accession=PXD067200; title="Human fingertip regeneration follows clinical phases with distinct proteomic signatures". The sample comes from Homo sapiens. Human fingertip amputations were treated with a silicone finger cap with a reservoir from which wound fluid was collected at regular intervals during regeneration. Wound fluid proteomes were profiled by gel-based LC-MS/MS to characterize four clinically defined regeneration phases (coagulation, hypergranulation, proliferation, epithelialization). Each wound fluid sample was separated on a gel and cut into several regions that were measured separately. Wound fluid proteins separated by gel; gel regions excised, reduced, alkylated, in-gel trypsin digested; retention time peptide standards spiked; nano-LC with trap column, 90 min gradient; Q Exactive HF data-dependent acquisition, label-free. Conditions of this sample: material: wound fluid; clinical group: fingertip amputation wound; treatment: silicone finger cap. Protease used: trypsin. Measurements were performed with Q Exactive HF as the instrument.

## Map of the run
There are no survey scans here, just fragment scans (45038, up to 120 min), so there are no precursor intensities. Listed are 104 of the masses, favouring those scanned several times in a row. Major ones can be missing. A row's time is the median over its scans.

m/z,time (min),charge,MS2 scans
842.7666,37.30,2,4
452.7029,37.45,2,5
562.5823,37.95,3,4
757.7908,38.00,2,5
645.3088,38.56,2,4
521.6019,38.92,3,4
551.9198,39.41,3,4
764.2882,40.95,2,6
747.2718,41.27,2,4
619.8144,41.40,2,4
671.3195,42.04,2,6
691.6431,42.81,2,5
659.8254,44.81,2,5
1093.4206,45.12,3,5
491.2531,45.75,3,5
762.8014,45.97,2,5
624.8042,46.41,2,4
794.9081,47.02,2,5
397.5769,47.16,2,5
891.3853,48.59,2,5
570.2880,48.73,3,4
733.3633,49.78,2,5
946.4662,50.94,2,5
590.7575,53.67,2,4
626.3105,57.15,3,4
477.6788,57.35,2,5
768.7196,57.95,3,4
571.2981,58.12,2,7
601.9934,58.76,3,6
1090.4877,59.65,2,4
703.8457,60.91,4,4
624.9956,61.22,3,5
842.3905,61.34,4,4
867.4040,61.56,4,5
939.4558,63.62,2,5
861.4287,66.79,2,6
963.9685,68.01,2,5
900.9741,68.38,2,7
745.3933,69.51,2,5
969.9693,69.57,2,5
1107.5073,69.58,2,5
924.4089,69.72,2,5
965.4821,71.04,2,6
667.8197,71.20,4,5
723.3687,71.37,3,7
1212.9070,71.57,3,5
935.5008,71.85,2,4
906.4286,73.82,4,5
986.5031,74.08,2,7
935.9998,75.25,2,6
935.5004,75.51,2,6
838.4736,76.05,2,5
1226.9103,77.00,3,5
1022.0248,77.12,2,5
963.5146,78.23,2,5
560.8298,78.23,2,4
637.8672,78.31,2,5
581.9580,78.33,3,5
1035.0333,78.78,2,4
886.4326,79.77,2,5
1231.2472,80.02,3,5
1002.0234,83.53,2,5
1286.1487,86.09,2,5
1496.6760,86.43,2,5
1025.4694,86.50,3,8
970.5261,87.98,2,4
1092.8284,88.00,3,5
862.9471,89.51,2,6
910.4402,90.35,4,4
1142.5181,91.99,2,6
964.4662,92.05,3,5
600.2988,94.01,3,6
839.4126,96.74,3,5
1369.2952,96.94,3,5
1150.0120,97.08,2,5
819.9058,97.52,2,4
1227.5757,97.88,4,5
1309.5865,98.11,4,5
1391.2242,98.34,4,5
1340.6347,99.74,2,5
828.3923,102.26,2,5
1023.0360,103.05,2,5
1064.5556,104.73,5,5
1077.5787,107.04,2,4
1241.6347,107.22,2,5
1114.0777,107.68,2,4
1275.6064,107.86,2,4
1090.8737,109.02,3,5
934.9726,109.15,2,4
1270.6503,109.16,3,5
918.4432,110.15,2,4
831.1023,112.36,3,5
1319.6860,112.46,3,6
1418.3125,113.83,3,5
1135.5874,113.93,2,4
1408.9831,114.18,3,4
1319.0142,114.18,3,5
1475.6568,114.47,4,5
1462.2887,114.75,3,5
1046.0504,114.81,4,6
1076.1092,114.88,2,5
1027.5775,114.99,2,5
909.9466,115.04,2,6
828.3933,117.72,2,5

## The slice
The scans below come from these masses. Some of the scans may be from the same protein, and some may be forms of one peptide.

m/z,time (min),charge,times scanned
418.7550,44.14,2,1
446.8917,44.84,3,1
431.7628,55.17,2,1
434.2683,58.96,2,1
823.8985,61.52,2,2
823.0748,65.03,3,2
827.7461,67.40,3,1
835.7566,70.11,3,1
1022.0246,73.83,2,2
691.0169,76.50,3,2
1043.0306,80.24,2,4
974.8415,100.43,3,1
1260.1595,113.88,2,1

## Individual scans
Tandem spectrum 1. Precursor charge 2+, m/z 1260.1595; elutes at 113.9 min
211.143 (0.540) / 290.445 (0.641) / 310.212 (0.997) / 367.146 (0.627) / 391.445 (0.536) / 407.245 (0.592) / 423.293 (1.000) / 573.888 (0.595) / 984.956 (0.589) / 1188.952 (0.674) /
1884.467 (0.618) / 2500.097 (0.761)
Candidate peptides: {"IPVLEC(cam)AASWLQRTPVVYC(cam)VR at M+2": "weak, 55%"}
Source protein: Integrator complex subunit 15 (INTS15, Q96N11), if the peptide is right
What each peak is: {"b4": 423.293, "b3": 310.212, "b2": 211.143}

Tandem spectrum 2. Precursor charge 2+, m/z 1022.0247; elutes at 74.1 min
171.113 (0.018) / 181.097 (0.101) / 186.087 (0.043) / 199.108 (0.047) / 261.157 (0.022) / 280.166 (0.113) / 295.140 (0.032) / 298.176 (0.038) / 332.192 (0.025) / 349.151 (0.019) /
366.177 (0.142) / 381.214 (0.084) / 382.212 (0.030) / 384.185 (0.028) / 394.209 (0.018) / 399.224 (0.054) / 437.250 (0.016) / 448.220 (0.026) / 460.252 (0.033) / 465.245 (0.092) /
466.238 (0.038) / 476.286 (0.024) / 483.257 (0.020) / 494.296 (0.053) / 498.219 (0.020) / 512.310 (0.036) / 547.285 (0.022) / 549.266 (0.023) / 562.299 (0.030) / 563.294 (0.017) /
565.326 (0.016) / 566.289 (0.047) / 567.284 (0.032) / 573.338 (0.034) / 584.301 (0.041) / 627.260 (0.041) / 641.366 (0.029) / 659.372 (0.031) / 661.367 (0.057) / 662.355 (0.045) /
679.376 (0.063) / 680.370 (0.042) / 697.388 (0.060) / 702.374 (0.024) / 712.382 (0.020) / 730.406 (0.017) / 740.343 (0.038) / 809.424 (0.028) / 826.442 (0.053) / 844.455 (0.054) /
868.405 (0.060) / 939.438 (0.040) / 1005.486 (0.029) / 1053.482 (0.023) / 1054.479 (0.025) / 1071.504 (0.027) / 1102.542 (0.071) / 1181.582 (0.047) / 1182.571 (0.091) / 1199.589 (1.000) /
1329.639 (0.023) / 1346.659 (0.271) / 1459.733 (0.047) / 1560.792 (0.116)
Candidate peptides: {"ANPTVTLFPPSSEELQANK": "very strong, 99%"}
Source protein: Immunoglobulin lambda-1 light chain (P0DOX8) (or a close relative)
What each peak is: {"y11": 1199.589, "y12": 1346.659, "b4-H2O": 366.177, "y14": 1560.792, "internal-PTV-H2O": 280.166, "internal-PT-H2O": 181.097, "b5-H2O": 465.245, "y11-NH3": 1182.571, "y10": 1102.542, "b7-H2O": 679.376, "b7": 697.388, "b8": 844.455, "internal-PTVT": 399.224, "b8-H2O": 826.442, "internal-PT": 199.108, "b6-H2O": 566.289, "y11-H2O": 1181.582, "y13": 1459.733, "b2": 186.087, "b7-NH3": 680.370, "internal-PPSSEE": 627.260, "b6": 584.301, "internal-PTV": 298.176, "internal-PTVTL": 512.310, "y5": 573.338, "y4": 460.252, "b6-NH3": 567.284, "internal-PTVTLF": 659.372, "y9": 1005.486, "b4": 384.185, "y3": 332.192, "y6": 702.374, "y12-NH3": 1329.639, "y2": 261.157, "internal-PPSSE": 498.219, "b5": 483.257, "internal-PT-CO": 171.113}

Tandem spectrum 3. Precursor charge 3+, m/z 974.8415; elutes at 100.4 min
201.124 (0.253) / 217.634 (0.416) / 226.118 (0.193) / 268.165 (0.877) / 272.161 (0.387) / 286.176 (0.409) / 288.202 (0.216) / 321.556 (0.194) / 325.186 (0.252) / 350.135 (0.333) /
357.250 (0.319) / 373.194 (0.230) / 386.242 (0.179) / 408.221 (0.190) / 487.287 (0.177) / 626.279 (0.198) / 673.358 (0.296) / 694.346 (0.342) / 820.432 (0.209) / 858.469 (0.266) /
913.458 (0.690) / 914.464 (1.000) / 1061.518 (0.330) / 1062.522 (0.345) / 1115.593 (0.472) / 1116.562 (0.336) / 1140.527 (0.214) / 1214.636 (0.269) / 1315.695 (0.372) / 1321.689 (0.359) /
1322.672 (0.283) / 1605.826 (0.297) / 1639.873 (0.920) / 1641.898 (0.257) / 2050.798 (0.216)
Candidate peptides: {"ATLVC(cam)LISDFYPGAVTVAWK(cam)ADGSPVK": "very weak, 35%"}
Source protein: Immunoglobulin lambda-1 light chain (P0DOX8) (or a close relative), if the peptide is right
What each peak is: {"y16": 1639.873, "b3-H2O": 268.165, "y10": 1115.593, "b3": 286.176, "internal-AVT": 272.161, "y12": 1315.695, "b20-H2O++": 1116.562, "internal-SDF": 350.135, "y7": 673.358, "y11": 1214.636, "b8": 858.469, "internal-PGAV": 325.186, "y16++": 820.432, "internal-PGA": 226.118, "y5": 487.287}

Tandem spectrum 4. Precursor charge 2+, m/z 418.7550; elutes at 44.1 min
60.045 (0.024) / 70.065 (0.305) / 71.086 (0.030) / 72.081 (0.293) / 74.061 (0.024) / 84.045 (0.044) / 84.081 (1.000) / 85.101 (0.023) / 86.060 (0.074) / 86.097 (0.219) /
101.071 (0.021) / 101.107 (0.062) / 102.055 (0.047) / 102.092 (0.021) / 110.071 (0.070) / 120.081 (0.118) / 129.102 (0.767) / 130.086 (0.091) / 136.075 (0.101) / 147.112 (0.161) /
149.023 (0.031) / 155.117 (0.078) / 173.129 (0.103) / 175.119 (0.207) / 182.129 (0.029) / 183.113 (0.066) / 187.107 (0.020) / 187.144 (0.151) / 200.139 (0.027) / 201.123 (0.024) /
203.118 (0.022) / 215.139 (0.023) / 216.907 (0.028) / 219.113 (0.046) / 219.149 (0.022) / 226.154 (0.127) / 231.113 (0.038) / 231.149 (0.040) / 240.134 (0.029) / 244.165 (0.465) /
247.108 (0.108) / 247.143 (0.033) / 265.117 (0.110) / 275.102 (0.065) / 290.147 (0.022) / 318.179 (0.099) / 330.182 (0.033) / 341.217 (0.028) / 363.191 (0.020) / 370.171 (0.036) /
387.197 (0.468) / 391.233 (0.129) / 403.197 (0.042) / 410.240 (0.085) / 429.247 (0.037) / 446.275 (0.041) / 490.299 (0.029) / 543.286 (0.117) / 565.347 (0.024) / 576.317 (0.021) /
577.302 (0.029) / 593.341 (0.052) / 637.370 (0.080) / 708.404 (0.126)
Candidate peptides: {"KAFVFPK": "very strong, 99%"}
Source protein: C-reactive protein (CRP, P02741)
What each peak is: {"Imm-K-NH3": 84.081, "y1-H2O": 129.102, "y2": 244.165, "Imm-P": 70.065, "Imm-V": 72.081, "y1": 147.112, "y3": 391.233, "y2-H2O": 226.154, "y6": 708.404, "Imm-F": 120.081, "internal-AFV": 318.179, "y1-NH3": 130.086, "prec-NH3++": 410.240, "y5": 637.370, "b2-NH3": 183.113, "a1": 101.107, "b5": 593.341, "b4": 446.275, "b4-NH3": 429.247, "b3-NH3": 330.182, "y4": 490.299, "b2-H2O": 182.129, "b2": 200.139, "a5": 565.347, "b5-NH3": 576.317}

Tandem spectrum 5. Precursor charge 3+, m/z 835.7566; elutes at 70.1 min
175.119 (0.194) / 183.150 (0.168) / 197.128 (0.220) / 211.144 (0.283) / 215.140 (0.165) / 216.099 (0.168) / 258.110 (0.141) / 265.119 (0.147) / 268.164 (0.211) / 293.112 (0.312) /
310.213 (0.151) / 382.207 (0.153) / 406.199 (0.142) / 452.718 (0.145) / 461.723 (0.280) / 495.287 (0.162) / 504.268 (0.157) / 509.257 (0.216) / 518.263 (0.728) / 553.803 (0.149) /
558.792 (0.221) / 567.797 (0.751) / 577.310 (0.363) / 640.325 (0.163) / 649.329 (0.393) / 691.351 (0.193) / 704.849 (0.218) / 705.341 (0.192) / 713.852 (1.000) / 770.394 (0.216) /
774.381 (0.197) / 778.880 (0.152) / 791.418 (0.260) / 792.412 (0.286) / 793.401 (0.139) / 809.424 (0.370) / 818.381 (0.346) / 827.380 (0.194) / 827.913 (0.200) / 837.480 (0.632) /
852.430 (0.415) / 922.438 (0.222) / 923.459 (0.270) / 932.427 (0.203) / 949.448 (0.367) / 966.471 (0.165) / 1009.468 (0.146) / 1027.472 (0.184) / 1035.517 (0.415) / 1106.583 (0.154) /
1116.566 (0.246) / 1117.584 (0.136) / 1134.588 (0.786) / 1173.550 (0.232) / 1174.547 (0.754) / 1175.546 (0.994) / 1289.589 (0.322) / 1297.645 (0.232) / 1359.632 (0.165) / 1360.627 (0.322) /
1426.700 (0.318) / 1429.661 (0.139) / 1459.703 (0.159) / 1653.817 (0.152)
Candidate peptides: unassigned

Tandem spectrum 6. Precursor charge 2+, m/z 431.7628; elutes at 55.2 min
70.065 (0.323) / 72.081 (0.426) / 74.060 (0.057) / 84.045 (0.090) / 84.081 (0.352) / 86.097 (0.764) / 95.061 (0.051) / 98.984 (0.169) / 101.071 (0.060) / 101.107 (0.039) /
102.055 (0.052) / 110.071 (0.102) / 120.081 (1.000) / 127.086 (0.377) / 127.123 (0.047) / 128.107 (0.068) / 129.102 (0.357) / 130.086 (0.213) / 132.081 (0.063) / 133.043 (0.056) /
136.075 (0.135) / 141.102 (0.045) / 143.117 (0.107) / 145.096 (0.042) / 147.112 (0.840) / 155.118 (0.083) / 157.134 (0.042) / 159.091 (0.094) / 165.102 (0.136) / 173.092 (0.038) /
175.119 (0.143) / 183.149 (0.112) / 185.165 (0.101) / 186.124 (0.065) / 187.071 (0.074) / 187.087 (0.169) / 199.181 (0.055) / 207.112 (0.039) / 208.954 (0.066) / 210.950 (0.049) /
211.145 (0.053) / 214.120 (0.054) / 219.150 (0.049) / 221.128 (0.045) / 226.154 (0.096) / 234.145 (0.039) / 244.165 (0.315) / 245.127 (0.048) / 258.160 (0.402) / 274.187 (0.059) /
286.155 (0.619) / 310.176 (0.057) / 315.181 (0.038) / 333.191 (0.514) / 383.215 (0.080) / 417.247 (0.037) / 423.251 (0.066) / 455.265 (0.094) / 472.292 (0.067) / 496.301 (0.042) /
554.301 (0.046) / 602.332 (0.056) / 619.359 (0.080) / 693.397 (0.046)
Relative to scan 4, the neutral mass is about 26.02 Da heavier. Shared peaks include that scan's y1 and y2. Moved by the same mass: that scan's b2 to 226.154, b4 to 472.292, b5 to 619.359.
Candidate peptides: {"(+26)-KAFVFPK": "moderate, 70%"}
Source protein: C-reactive protein (CRP, P02741), if the peptide is right
What each peak is: {"Imm-F": 120.081, "y1": 147.112, "Imm-V": 72.081, "y1-H2O": 129.102, "Imm-K-NH3": 84.081, "Imm-P": 70.065, "y2": 244.165, "y1-NH3": 130.086, "b2": 226.154, "b4-NH3": 455.265, "b1": 155.118, "b5": 619.359, "b4": 472.292, "prec-NH3++": 423.251, "b5-NH3": 602.332, "a1": 127.123, "Imm-K": 101.107}

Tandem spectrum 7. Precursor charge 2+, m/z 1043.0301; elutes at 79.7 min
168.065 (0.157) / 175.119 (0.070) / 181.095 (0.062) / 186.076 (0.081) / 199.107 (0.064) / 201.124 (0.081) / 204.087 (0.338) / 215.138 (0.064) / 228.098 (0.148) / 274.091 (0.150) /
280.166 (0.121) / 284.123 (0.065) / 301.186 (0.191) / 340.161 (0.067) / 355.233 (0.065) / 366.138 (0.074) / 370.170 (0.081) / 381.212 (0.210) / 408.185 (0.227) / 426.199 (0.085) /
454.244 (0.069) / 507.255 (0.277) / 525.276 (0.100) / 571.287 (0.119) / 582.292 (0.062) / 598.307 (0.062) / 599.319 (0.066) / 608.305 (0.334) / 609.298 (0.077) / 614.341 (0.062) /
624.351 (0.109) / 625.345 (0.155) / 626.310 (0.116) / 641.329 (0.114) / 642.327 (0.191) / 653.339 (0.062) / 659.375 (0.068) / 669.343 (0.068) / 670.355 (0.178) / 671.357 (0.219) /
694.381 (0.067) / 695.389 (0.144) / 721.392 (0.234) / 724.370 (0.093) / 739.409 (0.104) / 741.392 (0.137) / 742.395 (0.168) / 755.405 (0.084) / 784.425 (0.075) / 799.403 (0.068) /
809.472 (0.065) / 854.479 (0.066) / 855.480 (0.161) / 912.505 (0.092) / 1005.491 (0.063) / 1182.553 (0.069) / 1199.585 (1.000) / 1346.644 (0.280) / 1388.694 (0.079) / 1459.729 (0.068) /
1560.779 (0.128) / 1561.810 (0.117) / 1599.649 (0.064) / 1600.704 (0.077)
Candidate peptides: {"(ac)-ANPTVTLFPPSSEELQANK": "very weak, 35%"}
Source protein: Immunoglobulin lambda-1 light chain (P0DOX8) (or a close relative), if the peptide is right
What each peak is: {"y11": 1199.585, "b6-H2O": 608.305, "y12": 1346.644, "b5-H2O": 507.255, "b7-H2O": 721.392, "b4-H2O": 408.185, "b2": 228.098, "y14": 1560.779, "b6": 626.310, "b7": 739.409, "b5": 525.276, "b4": 426.199, "b6-NH3": 609.298, "y11-NH3": 1182.553, "internal-PTVTLF": 659.375, "y13": 1459.729, "y9": 1005.491}

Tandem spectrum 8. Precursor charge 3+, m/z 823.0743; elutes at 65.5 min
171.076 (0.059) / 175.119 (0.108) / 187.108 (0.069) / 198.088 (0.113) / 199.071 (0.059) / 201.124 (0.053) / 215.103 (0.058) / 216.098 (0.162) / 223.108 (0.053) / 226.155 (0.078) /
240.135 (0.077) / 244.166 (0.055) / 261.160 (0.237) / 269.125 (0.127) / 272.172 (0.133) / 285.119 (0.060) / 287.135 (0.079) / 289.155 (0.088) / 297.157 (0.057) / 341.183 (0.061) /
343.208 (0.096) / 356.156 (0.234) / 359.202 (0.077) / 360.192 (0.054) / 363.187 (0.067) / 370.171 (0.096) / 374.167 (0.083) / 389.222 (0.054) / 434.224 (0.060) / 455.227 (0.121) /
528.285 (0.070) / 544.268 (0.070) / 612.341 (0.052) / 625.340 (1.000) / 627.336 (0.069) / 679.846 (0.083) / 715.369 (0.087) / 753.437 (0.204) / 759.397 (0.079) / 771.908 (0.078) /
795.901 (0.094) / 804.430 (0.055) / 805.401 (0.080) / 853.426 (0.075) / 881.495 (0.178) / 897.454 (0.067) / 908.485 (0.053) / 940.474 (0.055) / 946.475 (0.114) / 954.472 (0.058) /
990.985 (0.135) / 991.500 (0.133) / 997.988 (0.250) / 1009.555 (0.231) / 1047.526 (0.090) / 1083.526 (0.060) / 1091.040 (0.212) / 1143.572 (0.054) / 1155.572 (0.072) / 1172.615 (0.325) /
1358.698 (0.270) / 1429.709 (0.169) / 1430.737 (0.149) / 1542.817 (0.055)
Candidate peptides: {"ASQSVS(fo)SSYLAWYQQKPGQAPR": "very weak, 30%", "ASQSVSSS(fo)YLAWYQQKPGQAPR": "very weak, 30%", "ASQSVSS(fo)SYLAWYQQKPGQAPR": "very weak, 30%"}
Source protein: Immunoglobulin kappa variable 3-20 (IGKV3-20, P01619)
What each peak is (top candidate): {"y6": 625.340, "y10": 1172.615, "y11": 1358.698, "y17++": 997.988, "b4-H2O": 356.156, "y9": 1009.555, "y19++": 1091.040, "y7": 753.437, "y8": 881.495, "internal-SQ": 216.098, "y2": 272.172, "b3-H2O": 269.125, "b5-H2O": 455.227, "internal-SQ-H2O": 198.088, "y1": 175.119, "y3": 343.208, "y18++": 1047.526, "y12++": 715.369, "y11++": 679.846, "b4": 374.167, "b3": 287.135, "y13++": 771.908, "internal-KP": 226.155, "y5": 528.285, "internal-SV": 187.108, "internal-VS(fo)": 215.103, "internal-QAP": 297.157, "y13": 1542.817, "y16++": 940.474}

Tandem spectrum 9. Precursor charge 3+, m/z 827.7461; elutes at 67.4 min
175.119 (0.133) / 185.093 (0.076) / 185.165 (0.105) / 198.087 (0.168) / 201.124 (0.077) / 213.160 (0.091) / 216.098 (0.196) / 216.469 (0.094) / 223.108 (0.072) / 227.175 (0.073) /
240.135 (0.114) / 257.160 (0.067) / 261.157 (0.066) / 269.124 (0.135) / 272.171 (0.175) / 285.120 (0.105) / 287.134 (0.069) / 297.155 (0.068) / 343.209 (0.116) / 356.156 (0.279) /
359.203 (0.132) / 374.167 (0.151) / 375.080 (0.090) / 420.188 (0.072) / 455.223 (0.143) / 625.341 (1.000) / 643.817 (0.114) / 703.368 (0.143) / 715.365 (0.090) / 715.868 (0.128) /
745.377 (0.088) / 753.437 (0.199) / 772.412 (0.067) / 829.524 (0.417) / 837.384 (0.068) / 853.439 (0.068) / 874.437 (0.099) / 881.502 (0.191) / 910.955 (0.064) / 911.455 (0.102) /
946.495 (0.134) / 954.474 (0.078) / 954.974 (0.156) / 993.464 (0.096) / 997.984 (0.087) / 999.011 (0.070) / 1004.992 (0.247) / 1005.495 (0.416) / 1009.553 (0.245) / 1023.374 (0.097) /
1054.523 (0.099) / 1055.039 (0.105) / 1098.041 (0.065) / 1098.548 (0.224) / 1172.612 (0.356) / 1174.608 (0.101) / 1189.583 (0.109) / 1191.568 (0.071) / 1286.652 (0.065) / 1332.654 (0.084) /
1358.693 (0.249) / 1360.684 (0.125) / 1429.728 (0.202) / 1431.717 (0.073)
Candidate peptides: unassigned

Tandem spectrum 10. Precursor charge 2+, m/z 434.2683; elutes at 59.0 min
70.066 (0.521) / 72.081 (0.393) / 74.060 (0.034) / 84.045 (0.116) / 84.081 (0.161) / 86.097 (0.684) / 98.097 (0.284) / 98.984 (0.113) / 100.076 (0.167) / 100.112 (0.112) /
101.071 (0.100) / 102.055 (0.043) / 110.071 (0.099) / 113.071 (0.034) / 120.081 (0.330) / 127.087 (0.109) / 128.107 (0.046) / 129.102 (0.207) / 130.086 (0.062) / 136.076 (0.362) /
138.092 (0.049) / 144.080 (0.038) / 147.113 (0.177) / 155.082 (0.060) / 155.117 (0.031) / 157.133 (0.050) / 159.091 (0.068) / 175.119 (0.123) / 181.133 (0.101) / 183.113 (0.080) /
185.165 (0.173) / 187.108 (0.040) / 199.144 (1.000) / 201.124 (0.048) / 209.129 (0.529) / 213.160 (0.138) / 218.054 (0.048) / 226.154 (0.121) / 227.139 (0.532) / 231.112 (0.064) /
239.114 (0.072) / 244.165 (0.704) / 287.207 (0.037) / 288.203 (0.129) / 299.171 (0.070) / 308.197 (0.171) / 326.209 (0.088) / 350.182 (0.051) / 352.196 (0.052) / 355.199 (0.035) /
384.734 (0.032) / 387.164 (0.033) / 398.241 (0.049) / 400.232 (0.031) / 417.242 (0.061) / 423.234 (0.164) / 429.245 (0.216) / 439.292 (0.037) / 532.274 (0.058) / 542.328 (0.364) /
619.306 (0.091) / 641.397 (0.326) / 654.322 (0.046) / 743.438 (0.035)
Candidate peptides: {"(+26)-VTVLGQPK": "moderate, 80%"}
Source protein: Immunoglobulin lambda-1 light chain (P0DOX8) (or a close relative), if the peptide is right
What each peak is: {"a2": 199.144, "y2": 244.165, "Imm-L/I": 86.097, "b2": 227.139, "b2-H2O": 209.129, "Imm-P": 70.066, "Imm-V": 72.081, "y5": 542.328, "y6": 641.397, "a1": 98.097, "y4": 429.245, "y1-H2O": 129.102, "y1": 147.113, "internal-VL-CO": 185.165, "b3-H2O": 308.197, "Imm-K-NH3": 84.081, "internal-VL": 213.160, "y2-H2O": 226.154, "Imm-Q-NH3": 84.045, "Imm-Q": 101.071, "b3": 326.209, "internal-TV-H2O": 183.113, "internal-LGQ": 299.171, "y1-NH3": 130.086, "internal-VLGQ": 398.241, "internal-TV": 201.124, "b4": 439.292, "y3-NH3": 355.199, "Imm-T": 74.060}

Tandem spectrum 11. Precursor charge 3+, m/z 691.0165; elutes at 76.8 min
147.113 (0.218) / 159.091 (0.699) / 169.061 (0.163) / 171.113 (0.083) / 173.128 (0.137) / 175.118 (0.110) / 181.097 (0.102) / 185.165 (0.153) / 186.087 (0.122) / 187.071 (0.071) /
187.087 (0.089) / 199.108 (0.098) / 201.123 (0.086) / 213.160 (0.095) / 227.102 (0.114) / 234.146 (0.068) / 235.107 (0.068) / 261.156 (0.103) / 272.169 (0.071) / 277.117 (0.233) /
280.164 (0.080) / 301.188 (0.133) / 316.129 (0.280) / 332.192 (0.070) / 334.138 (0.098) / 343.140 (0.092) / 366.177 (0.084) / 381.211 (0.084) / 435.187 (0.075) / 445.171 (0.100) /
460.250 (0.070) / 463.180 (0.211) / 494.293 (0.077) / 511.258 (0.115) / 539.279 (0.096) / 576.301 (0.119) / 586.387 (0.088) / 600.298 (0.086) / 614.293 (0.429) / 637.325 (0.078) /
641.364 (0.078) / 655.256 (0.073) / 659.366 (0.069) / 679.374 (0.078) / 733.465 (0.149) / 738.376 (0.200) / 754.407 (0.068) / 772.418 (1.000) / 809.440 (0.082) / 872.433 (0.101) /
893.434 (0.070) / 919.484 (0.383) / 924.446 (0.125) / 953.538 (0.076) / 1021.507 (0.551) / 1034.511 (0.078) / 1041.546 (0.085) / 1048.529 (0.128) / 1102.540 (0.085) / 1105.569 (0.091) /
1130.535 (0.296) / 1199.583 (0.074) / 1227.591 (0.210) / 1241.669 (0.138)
Candidate peptides: {"ANPTVTLFPPSS(fo)EELQANK": "very weak, 20%", "ANPTVTLFPPS(fo)SEELQANK": "very weak, 20%"}
Source protein: Immunoglobulin lambda-1 light chain (P0DOX8) (or a close relative), if the peptide is right
What each peak is (top candidate): {"y11++": 614.293, "y10": 1130.535, "y1": 147.113, "y11": 1227.591, "b2-NH3": 169.061, "b2": 186.087, "y2": 261.156, "b4-H2O": 366.177, "b7-H2O": 679.374, "y3": 332.192, "y4": 460.250}

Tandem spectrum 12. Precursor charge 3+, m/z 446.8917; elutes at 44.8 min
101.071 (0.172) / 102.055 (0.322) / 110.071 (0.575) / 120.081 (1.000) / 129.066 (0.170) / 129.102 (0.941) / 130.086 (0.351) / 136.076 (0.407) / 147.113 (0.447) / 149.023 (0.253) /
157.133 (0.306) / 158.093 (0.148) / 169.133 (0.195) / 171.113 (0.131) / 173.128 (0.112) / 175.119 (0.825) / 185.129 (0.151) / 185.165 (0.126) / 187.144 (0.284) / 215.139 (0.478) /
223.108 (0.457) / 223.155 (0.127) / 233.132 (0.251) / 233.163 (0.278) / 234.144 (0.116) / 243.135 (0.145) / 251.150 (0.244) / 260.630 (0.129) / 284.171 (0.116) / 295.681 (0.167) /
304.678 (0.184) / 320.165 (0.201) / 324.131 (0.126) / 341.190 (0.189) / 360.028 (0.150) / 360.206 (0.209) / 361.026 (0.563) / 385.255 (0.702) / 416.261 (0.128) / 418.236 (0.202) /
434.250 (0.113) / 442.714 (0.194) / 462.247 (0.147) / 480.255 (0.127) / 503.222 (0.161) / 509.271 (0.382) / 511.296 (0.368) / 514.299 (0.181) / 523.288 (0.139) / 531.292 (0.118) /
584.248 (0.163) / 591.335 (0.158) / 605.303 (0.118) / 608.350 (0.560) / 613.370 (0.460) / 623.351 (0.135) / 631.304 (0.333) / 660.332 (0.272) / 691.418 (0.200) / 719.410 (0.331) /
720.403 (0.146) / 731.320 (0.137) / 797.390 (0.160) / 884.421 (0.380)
Candidate peptides: {"M(ox)IAHDFPGIGHK": "very strong, 99%"}
Source protein: Interstitial collagenase (MMP1, P03956)
What each peak is: {"Imm-F": 120.081, "y1-H2O": 129.102, "Imm-H": 110.071, "y6": 608.350, "y1": 147.113, "y5": 511.296, "y1-NH3": 130.086, "a2": 233.132, "y3": 341.190, "y6++": 304.678, "b5": 584.248, "internal-PGIGH": 462.247, "b6": 731.320, "internal-AHD": 324.131, "y2": 284.171}

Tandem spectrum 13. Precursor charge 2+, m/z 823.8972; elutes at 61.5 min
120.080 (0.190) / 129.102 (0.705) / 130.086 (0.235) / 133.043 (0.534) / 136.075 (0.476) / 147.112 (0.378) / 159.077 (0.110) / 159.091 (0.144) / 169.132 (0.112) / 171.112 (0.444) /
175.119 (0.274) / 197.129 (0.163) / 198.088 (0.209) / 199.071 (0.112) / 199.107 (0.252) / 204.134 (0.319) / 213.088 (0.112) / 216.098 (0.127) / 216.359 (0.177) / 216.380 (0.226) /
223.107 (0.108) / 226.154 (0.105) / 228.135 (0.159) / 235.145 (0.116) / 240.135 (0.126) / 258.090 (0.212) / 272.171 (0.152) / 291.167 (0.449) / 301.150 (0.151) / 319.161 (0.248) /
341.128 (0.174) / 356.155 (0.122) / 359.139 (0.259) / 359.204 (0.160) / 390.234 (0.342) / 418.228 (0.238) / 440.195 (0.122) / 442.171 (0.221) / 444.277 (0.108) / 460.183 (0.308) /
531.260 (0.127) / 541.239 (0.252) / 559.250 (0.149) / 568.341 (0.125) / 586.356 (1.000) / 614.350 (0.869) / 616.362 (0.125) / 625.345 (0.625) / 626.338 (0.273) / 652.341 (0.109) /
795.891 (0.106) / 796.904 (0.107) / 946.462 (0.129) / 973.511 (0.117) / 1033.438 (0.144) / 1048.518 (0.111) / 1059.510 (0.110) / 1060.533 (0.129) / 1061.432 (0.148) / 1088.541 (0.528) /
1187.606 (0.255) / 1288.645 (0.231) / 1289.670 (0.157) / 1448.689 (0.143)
Candidate peptides: {"TPC(cam)TVS(fo)C(cam)NIPVVSGK": "strong, 85%"}
Source protein: Fibrinogen beta chain (FGB, P02675)
What each peak is: {"y6": 586.356, "y1-H2O": 129.102, "Imm-C(cam)": 133.043, "y10": 1088.541, "y3": 291.167, "a2": 171.112, "y1": 147.112, "y4": 390.234, "y2": 204.134, "b4": 460.183, "b3": 359.139, "y11": 1187.606, "b5-H2O": 541.239, "b2": 199.107, "y1-NH3": 130.086, "y12": 1288.645, "b4-H2O": 442.171, "internal-PC(cam)": 258.090, "b3-H2O": 341.128, "internal-PV": 197.129, "internal-NI": 228.135, "b5": 559.250, "b9": 1061.432, "a9": 1033.438, "y13": 1448.689, "a5": 531.260, "y6-H2O": 568.341, "y9": 973.511, "internal-PV-CO": 169.132}

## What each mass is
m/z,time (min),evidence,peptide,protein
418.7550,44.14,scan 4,KAFVFPK,CRP
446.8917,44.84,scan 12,M(ox)IAHDFPGIGHK,MMP1
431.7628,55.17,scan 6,(+26)-KAFVFPK (uncertain),"CRP, if the peptide is right"
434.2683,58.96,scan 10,(+26)-VTVLGQPK (uncertain),"Immunoglobulin lambda-1 light chain (P0DOX8) (or a close relative), if the peptide is right"
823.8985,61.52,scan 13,TPC(cam)TVS(fo)C(cam)NIPVVSGK,FGB
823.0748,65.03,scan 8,ASQSVS(fo)SSYLAWYQQKPGQAPR (site uncertain),IGKV3-20
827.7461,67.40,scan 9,unassigned,-
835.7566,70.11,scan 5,unassigned,-
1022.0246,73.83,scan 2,ANPTVTLFPPSSEELQANK,Immunoglobulin lambda-1 light chain (P0DOX8) (or a close relative)
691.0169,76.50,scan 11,ANPTVTLFPPSS(fo)EELQANK (only a guess),"Immunoglobulin lambda-1 light chain (P0DOX8) (or a close relative), if the peptide is right"
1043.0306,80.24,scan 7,(ac)-ANPTVTLFPPSSEELQANK (only a guess),"Immunoglobulin lambda-1 light chain (P0DOX8) (or a close relative), if the peptide is right"
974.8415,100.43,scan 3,ATLVC(cam)LISDFYPGAVTVAWK(cam)ADGSPVK (only a guess),"Immunoglobulin lambda-1 light chain (P0DOX8) (or a close relative), if the peptide is right"
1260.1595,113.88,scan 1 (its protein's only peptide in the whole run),IPVLEC(cam)AASWLQRTPVVYC(cam)VR at M+2 (uncertain),"INTS15, if the peptide is right (rests on one peptide)"